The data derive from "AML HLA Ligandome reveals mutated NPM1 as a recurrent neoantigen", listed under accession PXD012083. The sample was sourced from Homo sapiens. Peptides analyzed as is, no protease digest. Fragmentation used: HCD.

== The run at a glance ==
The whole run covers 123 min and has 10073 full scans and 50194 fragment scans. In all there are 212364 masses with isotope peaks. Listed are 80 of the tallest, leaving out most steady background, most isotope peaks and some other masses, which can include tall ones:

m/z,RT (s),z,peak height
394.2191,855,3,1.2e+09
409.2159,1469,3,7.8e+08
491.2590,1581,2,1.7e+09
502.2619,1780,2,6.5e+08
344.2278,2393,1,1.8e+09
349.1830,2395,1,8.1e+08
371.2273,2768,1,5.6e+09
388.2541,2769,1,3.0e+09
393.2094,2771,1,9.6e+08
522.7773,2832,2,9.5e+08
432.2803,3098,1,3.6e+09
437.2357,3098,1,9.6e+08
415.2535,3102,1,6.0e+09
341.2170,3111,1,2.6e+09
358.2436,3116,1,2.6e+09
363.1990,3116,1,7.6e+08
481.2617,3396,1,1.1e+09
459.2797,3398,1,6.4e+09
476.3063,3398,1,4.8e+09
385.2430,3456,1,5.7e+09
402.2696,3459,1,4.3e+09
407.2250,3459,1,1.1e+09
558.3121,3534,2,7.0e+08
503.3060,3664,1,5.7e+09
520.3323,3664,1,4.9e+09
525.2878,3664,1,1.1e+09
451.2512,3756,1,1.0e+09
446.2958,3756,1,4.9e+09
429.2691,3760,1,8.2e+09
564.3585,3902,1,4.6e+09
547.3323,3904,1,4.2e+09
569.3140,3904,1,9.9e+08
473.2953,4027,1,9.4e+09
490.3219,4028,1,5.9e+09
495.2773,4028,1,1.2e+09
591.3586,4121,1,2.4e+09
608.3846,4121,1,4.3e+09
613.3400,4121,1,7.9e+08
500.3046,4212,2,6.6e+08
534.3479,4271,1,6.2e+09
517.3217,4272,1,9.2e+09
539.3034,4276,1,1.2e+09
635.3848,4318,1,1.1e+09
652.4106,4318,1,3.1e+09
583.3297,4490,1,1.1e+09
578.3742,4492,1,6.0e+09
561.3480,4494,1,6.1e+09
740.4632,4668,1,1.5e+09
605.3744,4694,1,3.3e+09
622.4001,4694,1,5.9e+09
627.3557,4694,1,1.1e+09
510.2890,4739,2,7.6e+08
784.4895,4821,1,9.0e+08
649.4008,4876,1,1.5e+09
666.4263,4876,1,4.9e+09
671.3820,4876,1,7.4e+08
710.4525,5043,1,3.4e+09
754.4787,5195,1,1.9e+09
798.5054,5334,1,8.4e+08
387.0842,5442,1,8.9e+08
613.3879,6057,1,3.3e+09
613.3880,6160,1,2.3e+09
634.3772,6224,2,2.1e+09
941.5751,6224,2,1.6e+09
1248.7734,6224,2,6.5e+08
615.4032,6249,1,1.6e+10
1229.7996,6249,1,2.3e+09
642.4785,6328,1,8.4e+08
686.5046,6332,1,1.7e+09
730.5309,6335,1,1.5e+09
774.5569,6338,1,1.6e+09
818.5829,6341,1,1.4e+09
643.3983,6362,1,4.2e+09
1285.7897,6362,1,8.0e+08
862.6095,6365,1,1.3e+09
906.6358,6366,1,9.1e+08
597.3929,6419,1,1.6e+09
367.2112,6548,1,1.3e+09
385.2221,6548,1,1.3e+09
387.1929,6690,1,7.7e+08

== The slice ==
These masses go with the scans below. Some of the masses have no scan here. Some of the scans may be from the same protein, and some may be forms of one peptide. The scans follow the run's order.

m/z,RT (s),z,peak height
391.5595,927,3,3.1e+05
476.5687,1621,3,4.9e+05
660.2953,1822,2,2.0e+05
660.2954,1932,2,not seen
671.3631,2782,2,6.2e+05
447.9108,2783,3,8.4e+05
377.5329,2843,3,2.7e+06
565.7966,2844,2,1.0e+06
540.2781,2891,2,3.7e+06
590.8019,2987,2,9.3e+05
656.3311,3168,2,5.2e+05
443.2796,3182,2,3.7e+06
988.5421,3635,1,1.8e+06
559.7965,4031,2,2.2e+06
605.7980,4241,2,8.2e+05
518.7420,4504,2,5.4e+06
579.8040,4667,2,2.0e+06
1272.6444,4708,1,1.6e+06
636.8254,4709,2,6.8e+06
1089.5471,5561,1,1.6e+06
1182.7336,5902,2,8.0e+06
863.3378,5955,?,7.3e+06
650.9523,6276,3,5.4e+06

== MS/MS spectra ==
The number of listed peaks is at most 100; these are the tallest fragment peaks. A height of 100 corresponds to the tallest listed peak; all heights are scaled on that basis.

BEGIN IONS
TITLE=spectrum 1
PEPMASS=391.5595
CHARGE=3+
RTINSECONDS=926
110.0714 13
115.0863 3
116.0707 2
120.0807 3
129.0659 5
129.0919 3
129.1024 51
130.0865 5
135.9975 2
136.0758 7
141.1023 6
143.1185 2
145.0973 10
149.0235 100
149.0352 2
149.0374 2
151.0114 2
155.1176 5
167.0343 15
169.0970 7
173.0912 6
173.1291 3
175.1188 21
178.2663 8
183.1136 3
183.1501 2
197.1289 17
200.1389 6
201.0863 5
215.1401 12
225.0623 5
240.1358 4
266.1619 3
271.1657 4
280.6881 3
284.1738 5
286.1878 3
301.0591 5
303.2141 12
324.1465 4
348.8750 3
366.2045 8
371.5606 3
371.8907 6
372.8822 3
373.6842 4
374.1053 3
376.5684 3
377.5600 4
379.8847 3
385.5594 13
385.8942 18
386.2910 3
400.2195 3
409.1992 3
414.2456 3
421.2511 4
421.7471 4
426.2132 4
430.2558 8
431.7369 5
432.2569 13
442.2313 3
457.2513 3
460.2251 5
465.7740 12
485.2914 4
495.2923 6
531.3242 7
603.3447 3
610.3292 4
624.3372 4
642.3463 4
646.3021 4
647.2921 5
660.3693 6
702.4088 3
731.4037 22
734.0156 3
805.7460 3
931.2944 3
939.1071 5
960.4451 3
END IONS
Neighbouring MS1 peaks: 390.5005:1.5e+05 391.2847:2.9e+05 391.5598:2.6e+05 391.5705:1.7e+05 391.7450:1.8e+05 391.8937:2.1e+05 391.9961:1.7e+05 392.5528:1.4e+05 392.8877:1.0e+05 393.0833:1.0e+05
Likeliest peptide: EIAKAEVEKR (prob. 0.99)
Source protein: Cytoplasmic dynein 2 light intermediate chain 1 (DYNC2LI1, Q8TCX1)
Peak assignments: 175.1188 [y1] | 215.1401 [a2] | 286.1878 [y2-NH3] | 303.2141 [y2] | 366.2045 [y6²⁺] | 385.5594 [prec-H2O³⁺] | 385.8942 [prec-H2O³⁺ isotope] | 400.2195 [AKAE internal] | 414.2456 [y3-H2O] | 421.2511 [y7-H2O²⁺] | 430.2558 [y7²⁺] | 432.2569 [y3] | 465.7740 [y8²⁺] | 495.2923 [b5-H2O] | 531.3242 [y4] | 624.3372 [b6-H2O] | 642.3463 [b6] | 660.3693 [y5] | 731.4037 [y6]

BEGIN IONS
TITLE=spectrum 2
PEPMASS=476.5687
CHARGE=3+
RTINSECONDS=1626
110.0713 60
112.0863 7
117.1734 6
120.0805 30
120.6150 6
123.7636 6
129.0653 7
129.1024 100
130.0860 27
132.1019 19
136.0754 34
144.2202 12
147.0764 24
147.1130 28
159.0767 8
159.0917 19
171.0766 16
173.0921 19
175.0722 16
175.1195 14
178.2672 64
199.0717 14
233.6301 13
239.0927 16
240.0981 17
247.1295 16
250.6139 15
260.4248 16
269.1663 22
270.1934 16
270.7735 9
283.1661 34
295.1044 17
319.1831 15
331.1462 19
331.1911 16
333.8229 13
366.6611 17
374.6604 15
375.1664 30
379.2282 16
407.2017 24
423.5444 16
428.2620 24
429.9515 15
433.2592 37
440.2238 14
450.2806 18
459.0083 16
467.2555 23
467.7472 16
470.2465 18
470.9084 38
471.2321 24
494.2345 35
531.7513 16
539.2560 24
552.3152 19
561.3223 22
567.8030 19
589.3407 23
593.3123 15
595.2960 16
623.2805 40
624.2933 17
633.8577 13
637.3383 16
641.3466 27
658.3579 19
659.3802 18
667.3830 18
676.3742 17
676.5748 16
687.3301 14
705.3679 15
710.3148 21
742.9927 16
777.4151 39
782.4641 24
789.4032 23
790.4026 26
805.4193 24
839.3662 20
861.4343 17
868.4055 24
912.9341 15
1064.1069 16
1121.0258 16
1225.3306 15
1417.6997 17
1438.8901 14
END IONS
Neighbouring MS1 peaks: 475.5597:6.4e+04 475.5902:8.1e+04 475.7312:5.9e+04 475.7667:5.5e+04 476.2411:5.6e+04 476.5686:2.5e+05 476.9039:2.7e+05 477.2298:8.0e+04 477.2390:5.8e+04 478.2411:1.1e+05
Likeliest peptide: RSYSESEKQWK (prob. 0.95)
Source protein: CDKN2AIP N-terminal-like protein (CDKN2AIPNL, Q96HQ2)
Peak assignments: 112.0863 [immonium R-NH3] | 129.1024 [y1-H2O] | 130.0860 [y1-NH3] | 136.0754 [immonium Y] | 147.1130 [y1] | 159.0917 [immonium W] | 407.2017 [b3] | 494.2345 [b4] | 539.2560 [b9-H2O²⁺] | 589.3407 [y4] | 623.2805 [b5] | 710.3148 [b6] | 805.4193 [y6] | 839.3662 [b7]

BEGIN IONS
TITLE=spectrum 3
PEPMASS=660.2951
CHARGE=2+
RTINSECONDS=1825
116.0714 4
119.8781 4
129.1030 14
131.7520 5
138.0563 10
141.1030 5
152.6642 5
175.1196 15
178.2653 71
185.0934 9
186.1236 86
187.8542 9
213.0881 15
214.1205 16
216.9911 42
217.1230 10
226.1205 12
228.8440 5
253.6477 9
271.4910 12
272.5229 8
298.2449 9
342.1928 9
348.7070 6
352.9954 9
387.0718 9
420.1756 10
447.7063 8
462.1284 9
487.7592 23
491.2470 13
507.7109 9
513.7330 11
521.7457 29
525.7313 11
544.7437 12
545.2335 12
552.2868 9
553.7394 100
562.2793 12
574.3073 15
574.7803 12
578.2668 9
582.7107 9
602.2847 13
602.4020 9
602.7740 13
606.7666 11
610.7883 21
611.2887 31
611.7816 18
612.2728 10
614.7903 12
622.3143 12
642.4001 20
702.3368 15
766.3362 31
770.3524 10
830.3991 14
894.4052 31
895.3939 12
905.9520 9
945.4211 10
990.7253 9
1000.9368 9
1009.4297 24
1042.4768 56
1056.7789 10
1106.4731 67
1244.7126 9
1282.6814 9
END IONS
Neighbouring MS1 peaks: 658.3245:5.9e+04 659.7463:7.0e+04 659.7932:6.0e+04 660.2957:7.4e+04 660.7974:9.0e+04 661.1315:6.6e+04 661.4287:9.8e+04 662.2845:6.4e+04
Likeliest peptide: NVPDQGM(ox)AGMQR (prob. 0.98)
Source protein: Unconventional myosin-If (MYO1F, O00160)
Peak assignments: 175.1196 [y1] | 186.1236 [a2] | 214.1205 [b2] | 447.7063 [y8²⁺] | 491.2470 [y4] | 521.7457 [y10-CH4SO²⁺] | 544.7437 [y10-H2O²⁺] | 545.2335 [y10-NH3²⁺] | 553.7394 [y10²⁺] | 562.2793 [y5] | 611.2887 [b6] | 702.3368 [y7-CH4SO] | 766.3362 [y7] | 830.3991 [y8-CH4SO] | 894.4052 [y8] | 1009.4297 [y9] | 1042.4768 [y10-CH4SO] | 1106.4731 [y10]

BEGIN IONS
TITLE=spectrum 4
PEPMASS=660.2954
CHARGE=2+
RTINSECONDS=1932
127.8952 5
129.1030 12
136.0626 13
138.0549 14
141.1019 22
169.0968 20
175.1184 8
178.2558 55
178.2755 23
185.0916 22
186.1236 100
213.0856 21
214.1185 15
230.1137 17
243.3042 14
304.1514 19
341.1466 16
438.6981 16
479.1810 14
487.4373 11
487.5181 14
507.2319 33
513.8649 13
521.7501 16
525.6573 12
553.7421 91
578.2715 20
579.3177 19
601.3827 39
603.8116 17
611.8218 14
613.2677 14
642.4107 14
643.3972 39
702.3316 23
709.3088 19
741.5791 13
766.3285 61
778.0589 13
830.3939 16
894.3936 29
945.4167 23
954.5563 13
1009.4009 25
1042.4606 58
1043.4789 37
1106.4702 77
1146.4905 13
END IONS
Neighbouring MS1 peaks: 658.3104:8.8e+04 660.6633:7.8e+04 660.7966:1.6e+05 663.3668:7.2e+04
The same precursor as scan 3, but 2 min later. A modification may sit on another residue here, which would move the fragments between the two sites. Recurring here: scan 3's b2, y1, y7, y8, y10 and y10²⁺.
Likeliest peptide: NVPDQGMAGM(ox)QR (prob. 0.99)
Source protein: Unconventional myosin-If (MYO1F, O00160)
Peak assignments: 175.1184 [y1] | 186.1236 [a2] | 214.1185 [b2] | 341.1466 [PDQ internal] | 507.2319 [y4] | 553.7421 [y10²⁺] | 578.2715 [y5] | 702.3316 [y7-CH4SO] | 709.3088 [y6] | 766.3285 [y7] | 830.3939 [y8-CH4SO] | 894.3936 [y8] | 945.4167 [y9-CH4SO] | 1009.4009 [y9] | 1106.4702 [y10]

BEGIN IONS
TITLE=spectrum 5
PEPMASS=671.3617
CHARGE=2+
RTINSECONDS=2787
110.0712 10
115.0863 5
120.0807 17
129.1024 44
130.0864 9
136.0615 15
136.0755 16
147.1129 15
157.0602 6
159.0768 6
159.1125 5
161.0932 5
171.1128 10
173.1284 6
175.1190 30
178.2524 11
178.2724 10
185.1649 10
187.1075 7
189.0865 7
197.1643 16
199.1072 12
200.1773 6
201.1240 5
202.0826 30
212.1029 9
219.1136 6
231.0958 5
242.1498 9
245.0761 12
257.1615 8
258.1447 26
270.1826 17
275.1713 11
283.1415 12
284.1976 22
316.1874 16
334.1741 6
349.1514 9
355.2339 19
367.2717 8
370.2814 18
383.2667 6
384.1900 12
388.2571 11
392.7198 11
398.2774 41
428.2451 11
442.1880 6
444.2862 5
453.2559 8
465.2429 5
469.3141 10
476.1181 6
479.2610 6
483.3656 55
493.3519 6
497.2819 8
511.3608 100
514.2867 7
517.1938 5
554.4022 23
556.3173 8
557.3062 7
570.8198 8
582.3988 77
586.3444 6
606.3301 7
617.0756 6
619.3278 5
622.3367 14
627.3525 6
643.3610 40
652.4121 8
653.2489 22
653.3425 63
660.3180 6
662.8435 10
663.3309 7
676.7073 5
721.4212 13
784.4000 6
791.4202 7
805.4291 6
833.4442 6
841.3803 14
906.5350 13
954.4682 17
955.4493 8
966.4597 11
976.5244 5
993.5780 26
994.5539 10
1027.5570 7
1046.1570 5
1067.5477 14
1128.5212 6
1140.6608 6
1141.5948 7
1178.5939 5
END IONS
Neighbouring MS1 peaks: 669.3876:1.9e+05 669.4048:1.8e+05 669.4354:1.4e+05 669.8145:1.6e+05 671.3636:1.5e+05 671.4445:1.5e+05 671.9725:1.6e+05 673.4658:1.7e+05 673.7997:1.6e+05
Likeliest peptide: SNFSGKGYIIQK (prob. 0.99)
Source protein: Ribosome quality control complex subunit NEMF (NEMF, O60524)
Peak assignments: 120.0807 [immonium F] | 129.1024 [y1-H2O] | 130.0864 [y1-NH3] | 136.0755 [immonium Y] | 147.1129 [y1] | 202.0826 [b2] | 257.1615 [y2-H2O] | 258.1447 [y2-NH3] | 275.1713 [y2] | 334.1741 [GYI internal] | 349.1514 [b3] | 355.2339 [IIQ internal] | 388.2571 [y3] | 497.2819 [y9²⁺] | 570.8198 [y10²⁺] | 619.3278 [y11-NH3²⁺] | 660.3180 [b7-H2O] | 662.8435 [prec-NH3²⁺] | 721.4212 [y6] | 841.3803 [b8] | 906.5350 [y8] | 954.4682 [b9] | 993.5780 [y9] | 1067.5477 [b10] | 1140.6608 [y10] | 1178.5939 [b11-NH3]

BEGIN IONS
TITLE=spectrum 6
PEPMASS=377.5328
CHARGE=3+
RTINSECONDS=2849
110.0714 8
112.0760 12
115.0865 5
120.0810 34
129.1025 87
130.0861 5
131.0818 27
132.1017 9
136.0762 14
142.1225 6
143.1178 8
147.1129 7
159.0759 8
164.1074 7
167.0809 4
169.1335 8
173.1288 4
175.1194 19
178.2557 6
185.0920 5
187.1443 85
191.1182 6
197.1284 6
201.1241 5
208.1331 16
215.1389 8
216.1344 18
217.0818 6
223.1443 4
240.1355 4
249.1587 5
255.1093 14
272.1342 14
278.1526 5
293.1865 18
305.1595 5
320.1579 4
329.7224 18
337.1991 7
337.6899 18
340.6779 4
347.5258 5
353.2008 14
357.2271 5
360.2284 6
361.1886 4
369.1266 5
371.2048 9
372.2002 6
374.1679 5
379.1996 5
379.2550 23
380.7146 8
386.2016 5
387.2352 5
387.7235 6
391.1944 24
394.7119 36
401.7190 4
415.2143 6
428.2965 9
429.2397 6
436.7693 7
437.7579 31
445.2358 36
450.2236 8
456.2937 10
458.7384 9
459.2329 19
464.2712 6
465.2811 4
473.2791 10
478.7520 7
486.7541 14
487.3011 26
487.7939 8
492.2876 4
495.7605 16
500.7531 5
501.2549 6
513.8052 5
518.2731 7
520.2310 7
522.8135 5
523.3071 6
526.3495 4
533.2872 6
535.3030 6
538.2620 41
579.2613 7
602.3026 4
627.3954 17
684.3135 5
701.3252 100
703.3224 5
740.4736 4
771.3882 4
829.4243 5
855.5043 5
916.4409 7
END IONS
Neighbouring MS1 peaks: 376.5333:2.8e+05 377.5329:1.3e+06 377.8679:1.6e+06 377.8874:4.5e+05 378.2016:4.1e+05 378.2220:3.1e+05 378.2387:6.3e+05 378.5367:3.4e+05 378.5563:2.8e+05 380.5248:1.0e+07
Likeliest peptide: TISKYFSER (prob. 0.99)
Source protein: Proteasome activator complex subunit 2 (PSME2, Q9UL46)
Peak assignments: 120.0810 [immonium F] | 136.0762 [immonium Y] | 175.1194 [y1] | 187.1443 [a2] | 197.1284 [b2-H2O] | 215.1389 [b2] | 361.1886 [SKY-H2O internal] | 374.1679 [y3-NH3] | 379.1996 [SKY internal] | 391.1944 [y3] | 415.2143 [y6²⁺] | 538.2620 [y4] | 701.3252 [y5] | 829.4243 [y6]

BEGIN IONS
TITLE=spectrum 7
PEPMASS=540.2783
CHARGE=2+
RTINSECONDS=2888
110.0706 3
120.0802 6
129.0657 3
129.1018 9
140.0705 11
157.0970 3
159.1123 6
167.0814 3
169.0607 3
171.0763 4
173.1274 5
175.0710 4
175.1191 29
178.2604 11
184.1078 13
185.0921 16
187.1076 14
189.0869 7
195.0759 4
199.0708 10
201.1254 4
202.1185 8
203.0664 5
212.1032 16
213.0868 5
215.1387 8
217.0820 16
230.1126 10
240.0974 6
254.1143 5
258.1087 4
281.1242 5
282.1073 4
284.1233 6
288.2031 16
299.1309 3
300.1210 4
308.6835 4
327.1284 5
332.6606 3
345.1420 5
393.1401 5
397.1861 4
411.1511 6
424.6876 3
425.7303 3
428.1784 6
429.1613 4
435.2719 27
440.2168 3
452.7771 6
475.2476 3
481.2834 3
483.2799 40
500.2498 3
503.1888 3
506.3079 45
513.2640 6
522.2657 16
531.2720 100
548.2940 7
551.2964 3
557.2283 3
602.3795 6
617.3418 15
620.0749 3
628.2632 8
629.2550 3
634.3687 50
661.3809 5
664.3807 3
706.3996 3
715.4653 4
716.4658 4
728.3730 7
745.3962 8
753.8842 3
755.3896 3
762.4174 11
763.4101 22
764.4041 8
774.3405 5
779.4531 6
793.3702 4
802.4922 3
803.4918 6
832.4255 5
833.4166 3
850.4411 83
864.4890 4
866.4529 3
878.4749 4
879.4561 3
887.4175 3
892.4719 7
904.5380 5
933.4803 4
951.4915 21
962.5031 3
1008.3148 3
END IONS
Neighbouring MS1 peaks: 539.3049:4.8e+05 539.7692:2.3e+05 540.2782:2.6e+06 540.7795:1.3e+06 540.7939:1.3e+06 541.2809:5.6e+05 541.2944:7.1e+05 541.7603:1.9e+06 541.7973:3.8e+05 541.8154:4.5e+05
Likeliest peptide: QTSEQAFLR (prob. 0.99)
Source protein: Unconventional myosin-If (MYO1F, O00160)
Peak assignments: 120.0802 [immonium F] | 171.0763 [TS-H2O internal] | 175.1191 [y1] | 189.0869 [TS internal] | 199.0708 [SE-H2O internal] | 202.1185 [a2] | 212.1032 [b2-H2O] | 213.0868 [b2-NH3] | 217.0820 [SE internal] | 230.1126 [b2] | 240.0974 [EQ-H2O internal] | 258.1087 [EQ internal] | 288.2031 [y2] | 300.1210 [b3-NH3] | 327.1284 [SEQ-H2O internal] | 345.1420 [SEQ internal] | 428.1784 [b4-H2O] | 429.1613 [b4-NH3] | 435.2719 [y3] | 506.3079 [y4] | 531.2720 [prec-H2O²⁺] | 617.3418 [y5-NH3] | 628.2632 [b6-NH3] | 634.3687 [y5] | 745.3962 [y6-H2O] | 763.4101 [y6] | 774.3405 [b7-H2O] | 832.4255 [y7-H2O] | 833.4166 [y7-NH3] | 850.4411 [y7] | 887.4175 [b8-H2O] | 933.4803 [y8-H2O] | 951.4915 [y8]

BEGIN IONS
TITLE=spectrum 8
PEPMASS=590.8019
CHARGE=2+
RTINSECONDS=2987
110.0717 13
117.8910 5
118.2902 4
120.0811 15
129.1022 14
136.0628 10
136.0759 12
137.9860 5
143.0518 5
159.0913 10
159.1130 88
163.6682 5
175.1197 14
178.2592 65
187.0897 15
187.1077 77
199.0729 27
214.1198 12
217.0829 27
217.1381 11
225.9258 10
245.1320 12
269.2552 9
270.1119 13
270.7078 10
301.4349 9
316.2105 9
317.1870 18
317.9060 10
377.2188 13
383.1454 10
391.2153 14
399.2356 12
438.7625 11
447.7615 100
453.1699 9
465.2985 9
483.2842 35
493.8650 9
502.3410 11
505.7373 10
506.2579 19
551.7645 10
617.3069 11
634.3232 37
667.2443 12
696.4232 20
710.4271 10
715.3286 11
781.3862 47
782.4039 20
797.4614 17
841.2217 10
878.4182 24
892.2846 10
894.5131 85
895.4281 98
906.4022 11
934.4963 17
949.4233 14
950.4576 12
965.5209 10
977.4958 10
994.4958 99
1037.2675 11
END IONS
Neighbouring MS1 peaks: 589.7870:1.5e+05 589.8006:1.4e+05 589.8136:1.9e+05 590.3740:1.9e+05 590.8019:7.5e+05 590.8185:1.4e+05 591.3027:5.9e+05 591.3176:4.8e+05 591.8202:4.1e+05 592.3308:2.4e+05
Likeliest peptide: SVVNFQETTR (prob. 0.99)
Source protein: Glutamine and serine-rich protein 1 (QSER1, Q2KHR3)
Peak assignments: 120.0811 [immonium F] | 159.1130 [a2] | 175.1197 [y1] | 187.1077 [b2] | 377.2188 [y3] | 506.2579 [y4] | 634.3232 [y5] | 781.3862 [y6] | 895.4281 [y7] | 994.4958 [y8]

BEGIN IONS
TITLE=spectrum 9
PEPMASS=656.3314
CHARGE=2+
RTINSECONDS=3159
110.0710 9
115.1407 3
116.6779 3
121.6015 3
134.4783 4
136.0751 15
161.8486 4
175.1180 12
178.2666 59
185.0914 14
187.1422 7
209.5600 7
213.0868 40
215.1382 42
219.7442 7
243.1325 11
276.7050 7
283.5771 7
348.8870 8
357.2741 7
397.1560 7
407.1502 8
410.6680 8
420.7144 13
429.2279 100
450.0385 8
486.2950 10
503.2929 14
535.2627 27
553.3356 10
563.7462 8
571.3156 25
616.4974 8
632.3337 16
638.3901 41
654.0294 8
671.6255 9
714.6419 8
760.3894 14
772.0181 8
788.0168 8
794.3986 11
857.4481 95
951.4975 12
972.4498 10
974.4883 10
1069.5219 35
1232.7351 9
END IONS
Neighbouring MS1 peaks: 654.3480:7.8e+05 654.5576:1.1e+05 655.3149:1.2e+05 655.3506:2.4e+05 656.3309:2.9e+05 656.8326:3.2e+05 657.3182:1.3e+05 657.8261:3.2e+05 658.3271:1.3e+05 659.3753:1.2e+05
Likeliest peptide: ELPDPQESIQR (prob. 0.98)
Source protein: Serotransferrin (TF, Q29443, Bos taurus), a common contaminant
Peak assignments: 175.1180 [y1] | 185.0914 [PD-CO internal] | 213.0868 [PD internal] | 215.1382 [a2] | 243.1325 [b2] | 420.7144 [y7-NH3²⁺] | 429.2279 [y7²⁺] | 503.2929 [y4] | 535.2627 [y9²⁺] | 632.3337 [y5] | 760.3894 [y6] | 857.4481 [y7] | 1069.5219 [y9]

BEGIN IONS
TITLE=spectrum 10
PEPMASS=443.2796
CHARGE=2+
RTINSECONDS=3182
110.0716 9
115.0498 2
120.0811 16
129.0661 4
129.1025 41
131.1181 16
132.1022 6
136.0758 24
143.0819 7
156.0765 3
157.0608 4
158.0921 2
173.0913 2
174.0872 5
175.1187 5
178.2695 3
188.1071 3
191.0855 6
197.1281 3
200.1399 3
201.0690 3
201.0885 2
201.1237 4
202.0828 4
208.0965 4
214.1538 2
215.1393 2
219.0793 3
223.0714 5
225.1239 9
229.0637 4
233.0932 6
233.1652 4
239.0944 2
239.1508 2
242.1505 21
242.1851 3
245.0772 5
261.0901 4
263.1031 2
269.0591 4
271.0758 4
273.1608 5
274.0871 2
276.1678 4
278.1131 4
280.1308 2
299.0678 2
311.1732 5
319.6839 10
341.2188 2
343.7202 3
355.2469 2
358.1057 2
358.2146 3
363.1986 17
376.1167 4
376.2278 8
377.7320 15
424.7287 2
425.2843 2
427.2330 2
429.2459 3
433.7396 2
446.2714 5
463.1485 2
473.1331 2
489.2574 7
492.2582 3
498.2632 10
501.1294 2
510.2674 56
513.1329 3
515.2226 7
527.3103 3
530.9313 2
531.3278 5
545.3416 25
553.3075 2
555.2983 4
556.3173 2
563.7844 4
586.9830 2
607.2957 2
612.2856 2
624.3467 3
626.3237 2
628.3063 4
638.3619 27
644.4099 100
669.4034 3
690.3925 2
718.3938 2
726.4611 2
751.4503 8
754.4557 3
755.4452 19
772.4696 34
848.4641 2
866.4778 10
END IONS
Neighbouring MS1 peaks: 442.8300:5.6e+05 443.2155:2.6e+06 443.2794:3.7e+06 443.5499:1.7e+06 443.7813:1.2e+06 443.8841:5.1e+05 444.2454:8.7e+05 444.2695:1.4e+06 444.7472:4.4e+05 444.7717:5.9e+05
Likeliest peptide: IQVVRSAL (prob. 0.90)
Source protein: Ribosome quality control complex subunit NEMF (NEMF, O60524)
Peak assignments: 132.1022 [y1] | 214.1538 [a2] | 225.1239 [b2-NH3] | 242.1505 [b2] | 341.2188 [b3] | 355.2469 [VVR internal] | 377.7320 [b7²⁺] | 429.2459 [y4-NH3] | 446.2714 [y4] | 545.3416 [y5] | 644.4099 [y6] | 726.4611 [a7] | 754.4557 [b7] | 755.4452 [y7-NH3] | 772.4696 [y7]

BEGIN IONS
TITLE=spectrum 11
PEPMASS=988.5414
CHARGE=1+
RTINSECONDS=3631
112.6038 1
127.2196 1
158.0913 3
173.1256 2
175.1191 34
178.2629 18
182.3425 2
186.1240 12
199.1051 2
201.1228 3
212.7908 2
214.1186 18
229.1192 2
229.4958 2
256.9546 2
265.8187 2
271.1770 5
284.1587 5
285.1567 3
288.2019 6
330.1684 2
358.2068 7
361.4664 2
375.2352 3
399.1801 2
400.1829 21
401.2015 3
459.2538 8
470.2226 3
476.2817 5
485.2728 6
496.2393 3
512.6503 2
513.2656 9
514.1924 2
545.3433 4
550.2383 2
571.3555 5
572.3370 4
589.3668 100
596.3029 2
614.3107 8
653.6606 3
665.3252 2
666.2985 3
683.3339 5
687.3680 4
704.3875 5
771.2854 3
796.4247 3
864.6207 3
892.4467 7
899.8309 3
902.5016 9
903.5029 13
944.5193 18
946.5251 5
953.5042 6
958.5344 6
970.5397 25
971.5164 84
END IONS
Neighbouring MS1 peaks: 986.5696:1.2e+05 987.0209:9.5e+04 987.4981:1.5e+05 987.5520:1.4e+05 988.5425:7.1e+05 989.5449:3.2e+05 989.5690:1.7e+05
Likeliest peptide: NVADLTSLR (prob. 0.99)
Source protein: Proteasome activator complex subunit 2 (PSME2, Q9UL46)
Peak assignments: 175.1191 [y1] | 186.1240 [a2] | 201.1228 [SL internal] | 214.1186 [b2] | 229.1192 [DL internal] | 285.1567 [b3] | 288.2019 [y2] | 330.1684 [DLT internal] | 375.2352 [y3] | 400.1829 [b4] | 401.2015 [ADLT internal] | 459.2538 [y4-NH3] | 476.2817 [y4] | 485.2728 [a5] | 496.2393 [b5-NH3] | 513.2656 [b5] | 571.3555 [y5-H2O] | 572.3370 [y5-NH3] | 589.3668 [y5] | 596.3029 [b6-H2O] | 614.3107 [b6] | 683.3339 [b7-H2O] | 687.3680 [y6-NH3] | 704.3875 [y6] | 796.4247 [b8-H2O] | 970.5397 [prec-H2O] | 971.5164 [prec-NH3]

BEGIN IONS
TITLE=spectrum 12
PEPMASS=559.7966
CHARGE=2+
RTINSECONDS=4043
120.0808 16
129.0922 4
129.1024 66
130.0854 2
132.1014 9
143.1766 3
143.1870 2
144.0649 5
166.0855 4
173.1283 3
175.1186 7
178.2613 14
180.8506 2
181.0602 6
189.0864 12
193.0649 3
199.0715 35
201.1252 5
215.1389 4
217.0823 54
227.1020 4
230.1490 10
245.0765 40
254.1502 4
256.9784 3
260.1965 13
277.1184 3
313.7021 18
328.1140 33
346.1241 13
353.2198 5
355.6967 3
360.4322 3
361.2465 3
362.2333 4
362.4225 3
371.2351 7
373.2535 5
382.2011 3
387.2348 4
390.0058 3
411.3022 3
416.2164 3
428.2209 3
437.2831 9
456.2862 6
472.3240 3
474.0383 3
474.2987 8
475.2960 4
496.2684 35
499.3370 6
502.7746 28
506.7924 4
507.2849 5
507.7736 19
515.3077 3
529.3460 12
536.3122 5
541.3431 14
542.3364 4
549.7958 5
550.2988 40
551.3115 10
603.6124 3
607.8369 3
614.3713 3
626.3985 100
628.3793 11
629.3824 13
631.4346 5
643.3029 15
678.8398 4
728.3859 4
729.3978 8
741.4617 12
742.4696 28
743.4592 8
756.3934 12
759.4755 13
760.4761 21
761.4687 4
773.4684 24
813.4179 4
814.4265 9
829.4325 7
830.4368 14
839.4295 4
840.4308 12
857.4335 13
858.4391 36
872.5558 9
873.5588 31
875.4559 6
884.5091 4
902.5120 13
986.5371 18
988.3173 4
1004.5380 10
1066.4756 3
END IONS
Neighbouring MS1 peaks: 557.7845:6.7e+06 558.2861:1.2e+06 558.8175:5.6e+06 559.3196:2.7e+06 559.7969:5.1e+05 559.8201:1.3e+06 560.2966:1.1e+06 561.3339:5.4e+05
Likeliest peptide: DTEFPGVVVR (prob. 0.99)
Source protein: CCR4-NOT transcription complex subunit 8 (CNOT8, Q9UFF9)
Peak assignments: 120.0808 [immonium F] | 175.1186 [y1] | 189.0864 [a2] | 199.0715 [b2-H2O] | 217.0823 [b2] | 254.1502 [PGV internal] | 313.7021 [y6²⁺] | 328.1140 [b3-H2O] | 346.1241 [b3] | 353.2198 [PGVV internal] | 373.2535 [y3] | 387.2348 [y7²⁺] | 472.3240 [y4] | 529.3460 [y5] | 626.3985 [y6] | 773.4684 [y7] | 884.5091 [y8-H2O] | 902.5120 [y8] | 986.5371 [y9-NH3]
Another precursor seems to contribute: DELERITKL/2 at m/z 558.82, with 132.1014 [y1] | 245.0765 [b2] | 260.1965 [y2] | 361.2465 [y3] | 643.3029 [b5] | 756.3934 [b6] | 759.4755 [y6] | 857.4335 [b7] | 872.5558 [y7]

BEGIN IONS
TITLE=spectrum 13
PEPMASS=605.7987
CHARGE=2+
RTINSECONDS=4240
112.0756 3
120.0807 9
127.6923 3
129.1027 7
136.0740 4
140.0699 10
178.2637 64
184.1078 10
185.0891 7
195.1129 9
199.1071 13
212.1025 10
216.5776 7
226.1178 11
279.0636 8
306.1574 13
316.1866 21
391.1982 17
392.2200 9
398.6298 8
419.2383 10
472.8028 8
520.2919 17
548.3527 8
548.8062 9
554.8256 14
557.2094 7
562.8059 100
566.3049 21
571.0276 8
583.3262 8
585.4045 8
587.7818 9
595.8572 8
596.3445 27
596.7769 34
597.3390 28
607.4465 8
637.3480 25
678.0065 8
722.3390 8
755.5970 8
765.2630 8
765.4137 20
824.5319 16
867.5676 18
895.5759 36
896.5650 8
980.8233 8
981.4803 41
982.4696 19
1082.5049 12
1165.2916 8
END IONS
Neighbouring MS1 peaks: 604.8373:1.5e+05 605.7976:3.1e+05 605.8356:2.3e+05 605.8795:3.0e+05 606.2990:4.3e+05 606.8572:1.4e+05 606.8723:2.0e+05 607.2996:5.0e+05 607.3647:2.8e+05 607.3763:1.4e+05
Compared with scan 7, this peptide measures about 131.04 Da heavier. Shifted by that mass: scan 7's y1 to 306.1574 (y2 here), y2 to 419.2383 (y3 here), y3 to 566.3049 (y4 here), y4 to 637.3480 (y5 here), y5 to 765.4137 (y6 here).
Likeliest peptide: QTSEQAFLRM (prob. 0.99)
Source protein: Unconventional myosin-If (MYO1F, O00160)
Peak assignments: 120.0807 [immonium F] | 212.1025 [b2-H2O] | 306.1574 [y2] | 419.2383 [y3] | 557.2094 [b5-NH3] | 566.3049 [y4] | 637.3480 [y5] | 765.4137 [y6] | 981.4803 [y8]

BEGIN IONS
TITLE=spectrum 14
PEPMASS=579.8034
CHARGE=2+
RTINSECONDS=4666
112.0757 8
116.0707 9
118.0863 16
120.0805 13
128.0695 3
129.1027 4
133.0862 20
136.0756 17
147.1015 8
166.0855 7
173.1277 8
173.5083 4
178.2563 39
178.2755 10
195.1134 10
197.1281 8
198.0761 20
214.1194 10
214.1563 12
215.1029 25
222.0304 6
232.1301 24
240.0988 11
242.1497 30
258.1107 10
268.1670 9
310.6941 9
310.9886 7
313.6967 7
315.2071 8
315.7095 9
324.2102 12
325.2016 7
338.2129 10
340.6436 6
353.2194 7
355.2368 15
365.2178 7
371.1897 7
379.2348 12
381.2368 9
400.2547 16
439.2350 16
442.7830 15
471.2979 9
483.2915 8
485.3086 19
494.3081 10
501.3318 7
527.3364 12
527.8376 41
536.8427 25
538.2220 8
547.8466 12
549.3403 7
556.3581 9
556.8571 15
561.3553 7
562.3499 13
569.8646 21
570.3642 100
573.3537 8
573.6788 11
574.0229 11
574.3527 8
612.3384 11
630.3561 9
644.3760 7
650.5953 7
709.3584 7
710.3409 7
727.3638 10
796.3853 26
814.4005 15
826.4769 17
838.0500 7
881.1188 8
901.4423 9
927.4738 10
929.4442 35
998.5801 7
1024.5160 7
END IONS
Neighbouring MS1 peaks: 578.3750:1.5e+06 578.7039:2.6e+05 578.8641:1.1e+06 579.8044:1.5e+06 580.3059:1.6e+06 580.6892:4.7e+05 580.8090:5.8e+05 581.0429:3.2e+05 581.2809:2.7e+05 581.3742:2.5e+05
Likeliest peptide: QLLQEDSLNV (prob. 0.99)
Source protein: Proteasome activator complex subunit 2 (PSME2, Q9UL46)
Peak assignments: 118.0863 [y1] | 214.1194 [y2-H2O] | 214.1563 [a2] | 215.1029 [y2-NH3] | 232.1301 [y2] | 242.1497 [b2] | 338.2129 [b3-NH3] | 355.2368 [b3] | 483.2915 [b4] | 612.3384 [b5] | 709.3584 [b6-H2O] | 710.3409 [b6-NH3] | 727.3638 [b6] | 796.3853 [b7-H2O] | 814.4005 [b7] | 927.4738 [b8]

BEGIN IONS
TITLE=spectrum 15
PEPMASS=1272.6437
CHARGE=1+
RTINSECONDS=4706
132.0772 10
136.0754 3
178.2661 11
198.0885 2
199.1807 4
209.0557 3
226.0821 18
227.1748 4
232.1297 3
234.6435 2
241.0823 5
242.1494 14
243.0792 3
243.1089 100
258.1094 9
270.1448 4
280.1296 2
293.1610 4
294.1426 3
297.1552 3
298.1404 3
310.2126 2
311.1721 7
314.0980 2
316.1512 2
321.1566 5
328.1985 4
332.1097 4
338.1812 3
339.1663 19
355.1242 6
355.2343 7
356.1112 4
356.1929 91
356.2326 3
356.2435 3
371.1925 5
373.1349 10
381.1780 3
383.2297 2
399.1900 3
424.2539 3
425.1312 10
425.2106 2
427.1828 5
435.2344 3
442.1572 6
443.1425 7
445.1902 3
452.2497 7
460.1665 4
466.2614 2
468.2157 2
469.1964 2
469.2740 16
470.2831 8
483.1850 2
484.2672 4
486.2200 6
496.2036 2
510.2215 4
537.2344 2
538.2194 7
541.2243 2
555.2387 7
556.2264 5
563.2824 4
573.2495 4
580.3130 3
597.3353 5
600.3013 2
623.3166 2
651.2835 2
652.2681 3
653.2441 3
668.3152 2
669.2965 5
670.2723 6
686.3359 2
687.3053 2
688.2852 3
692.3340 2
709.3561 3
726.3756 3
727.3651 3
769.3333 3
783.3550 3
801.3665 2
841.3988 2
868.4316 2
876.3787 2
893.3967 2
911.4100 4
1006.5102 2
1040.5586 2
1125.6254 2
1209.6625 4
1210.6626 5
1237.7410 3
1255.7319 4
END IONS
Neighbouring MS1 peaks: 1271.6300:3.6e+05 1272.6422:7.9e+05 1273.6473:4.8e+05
Relative to scan 14, this peptide measures about 114.04 Da heavier. Recurring here: that scan's y2. Shifted by that mass: that scan's b2 to 356.1929 (b3 here), b3 to 469.2740 (b4 here), b4 to 597.3353 (b5 here), b5 to 726.3756 (b6 here), b6 to 841.3988 (b7 here).
Likeliest peptide: NQLLQEDSLNV (prob. 0.99)
Source protein: Proteasome activator complex subunit 2 (PSME2, Q9UL46)
Peak assignments: 232.1297 [y2] | 243.1089 [b2] | 298.1404 [DSL-H2O internal] | 314.0980 [EDS-H2O internal] | 316.1512 [DSL internal] | 328.1985 [a3] | 332.1097 [EDS internal] | 355.1242 [QED-H2O internal] | 355.2343 [QLL internal] | 356.1929 [b3] | 371.1925 [LQE internal] | 373.1349 [QED internal] | 445.1902 [EDSL internal] | 460.1665 [QEDS internal] | 469.2740 [b4] | 486.2200 [LQED internal] | 580.3130 [b5-NH3] | 597.3353 [b5] | 709.3561 [b6-NH3] | 726.3756 [b6] | 841.3988 [b7] | 911.4100 [b8-NH3]

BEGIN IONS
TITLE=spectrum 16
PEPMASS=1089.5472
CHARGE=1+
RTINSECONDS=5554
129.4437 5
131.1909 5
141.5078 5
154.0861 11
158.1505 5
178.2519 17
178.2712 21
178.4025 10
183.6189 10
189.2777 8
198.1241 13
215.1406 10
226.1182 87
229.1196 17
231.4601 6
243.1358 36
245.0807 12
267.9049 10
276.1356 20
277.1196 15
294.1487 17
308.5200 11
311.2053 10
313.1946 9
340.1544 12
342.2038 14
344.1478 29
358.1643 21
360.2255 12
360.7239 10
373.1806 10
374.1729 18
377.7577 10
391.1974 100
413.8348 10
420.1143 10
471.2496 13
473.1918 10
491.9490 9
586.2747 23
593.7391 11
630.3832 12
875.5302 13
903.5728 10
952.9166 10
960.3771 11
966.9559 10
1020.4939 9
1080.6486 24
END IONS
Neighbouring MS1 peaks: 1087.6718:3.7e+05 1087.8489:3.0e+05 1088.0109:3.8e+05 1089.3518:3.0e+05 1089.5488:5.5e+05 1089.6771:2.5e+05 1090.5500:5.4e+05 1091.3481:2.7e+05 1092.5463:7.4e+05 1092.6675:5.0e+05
Likeliest peptide: IEVEDLPQF (prob. 0.99)
Source protein: CDKN2AIP N-terminal-like protein (CDKN2AIPNL, Q96HQ2)
Peak assignments: 215.1406 [a2] | 243.1358 [b2] | 276.1356 [y2-H2O] | 294.1487 [y2] | 340.1544 [EVE-H2O internal] | 342.2038 [b3] | 344.1478 [VED internal] | 358.1643 [EVE internal] | 391.1974 [y3] | 471.2496 [b4] | 473.1918 [EVED internal] | 586.2747 [b5]

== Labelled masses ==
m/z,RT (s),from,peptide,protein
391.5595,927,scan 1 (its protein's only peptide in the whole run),EIAKAEVEKR,DYNC2LI1 (rests on one peptide)
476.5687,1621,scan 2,RSYSESEKQWK,CDKN2AIPNL
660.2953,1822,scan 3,NVPDQGM(ox)AGMQR,MYO1F
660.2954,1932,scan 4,NVPDQGMAGM(ox)QR,MYO1F
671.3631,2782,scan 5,SNFSGKGYIIQK,NEMF
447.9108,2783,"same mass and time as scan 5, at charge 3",SNFSGKGYIIQK,NEMF
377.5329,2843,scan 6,TISKYFSER,PSME2
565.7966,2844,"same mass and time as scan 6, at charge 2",TISKYFSER,PSME2
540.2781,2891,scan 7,QTSEQAFLR,MYO1F
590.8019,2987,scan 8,SVVNFQETTR,QSER1
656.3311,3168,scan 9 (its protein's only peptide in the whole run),ELPDPQESIQR,"TF of Bos taurus, a contaminant (rests on one peptide)"
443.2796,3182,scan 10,IQVVRSAL,NEMF
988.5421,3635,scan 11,NVADLTSLR,PSME2
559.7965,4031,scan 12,DTEFPGVVVR,CNOT8
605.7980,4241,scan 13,QTSEQAFLRM,MYO1F
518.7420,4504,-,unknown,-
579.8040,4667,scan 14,QLLQEDSLNV,PSME2
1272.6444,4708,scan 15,NQLLQEDSLNV,PSME2
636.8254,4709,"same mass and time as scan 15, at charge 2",NQLLQEDSLNV,PSME2
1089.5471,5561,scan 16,IEVEDLPQF,CDKN2AIPNL
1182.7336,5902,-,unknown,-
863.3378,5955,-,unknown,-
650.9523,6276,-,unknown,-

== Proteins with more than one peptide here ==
- Scans 2 and 16: 2 peptides of CDKN2AIP N-terminal-like protein (CDKN2AIPNL, Q96HQ2). These scans cover residues 28-38 and 96-104 of its 116 residues.
- Scans 3, 4, 7 and 13: 3 peptides of Unconventional myosin-If (MYO1F, O00160). These scans cover residues 533-542 and 1009-1020 of its 1098 residues.
- Scans 5 and 10: 2 peptides of Ribosome quality control complex subunit NEMF (NEMF, O60524). These scans cover residues 240-251 and 362-369 of its 1076 residues.
- Scans 6, 11, 14 and 15: 4 peptides of Proteasome activator complex subunit 2 (PSME2, Q9UL46). These scans cover residues 44-61 and 163-171 of its 239 residues.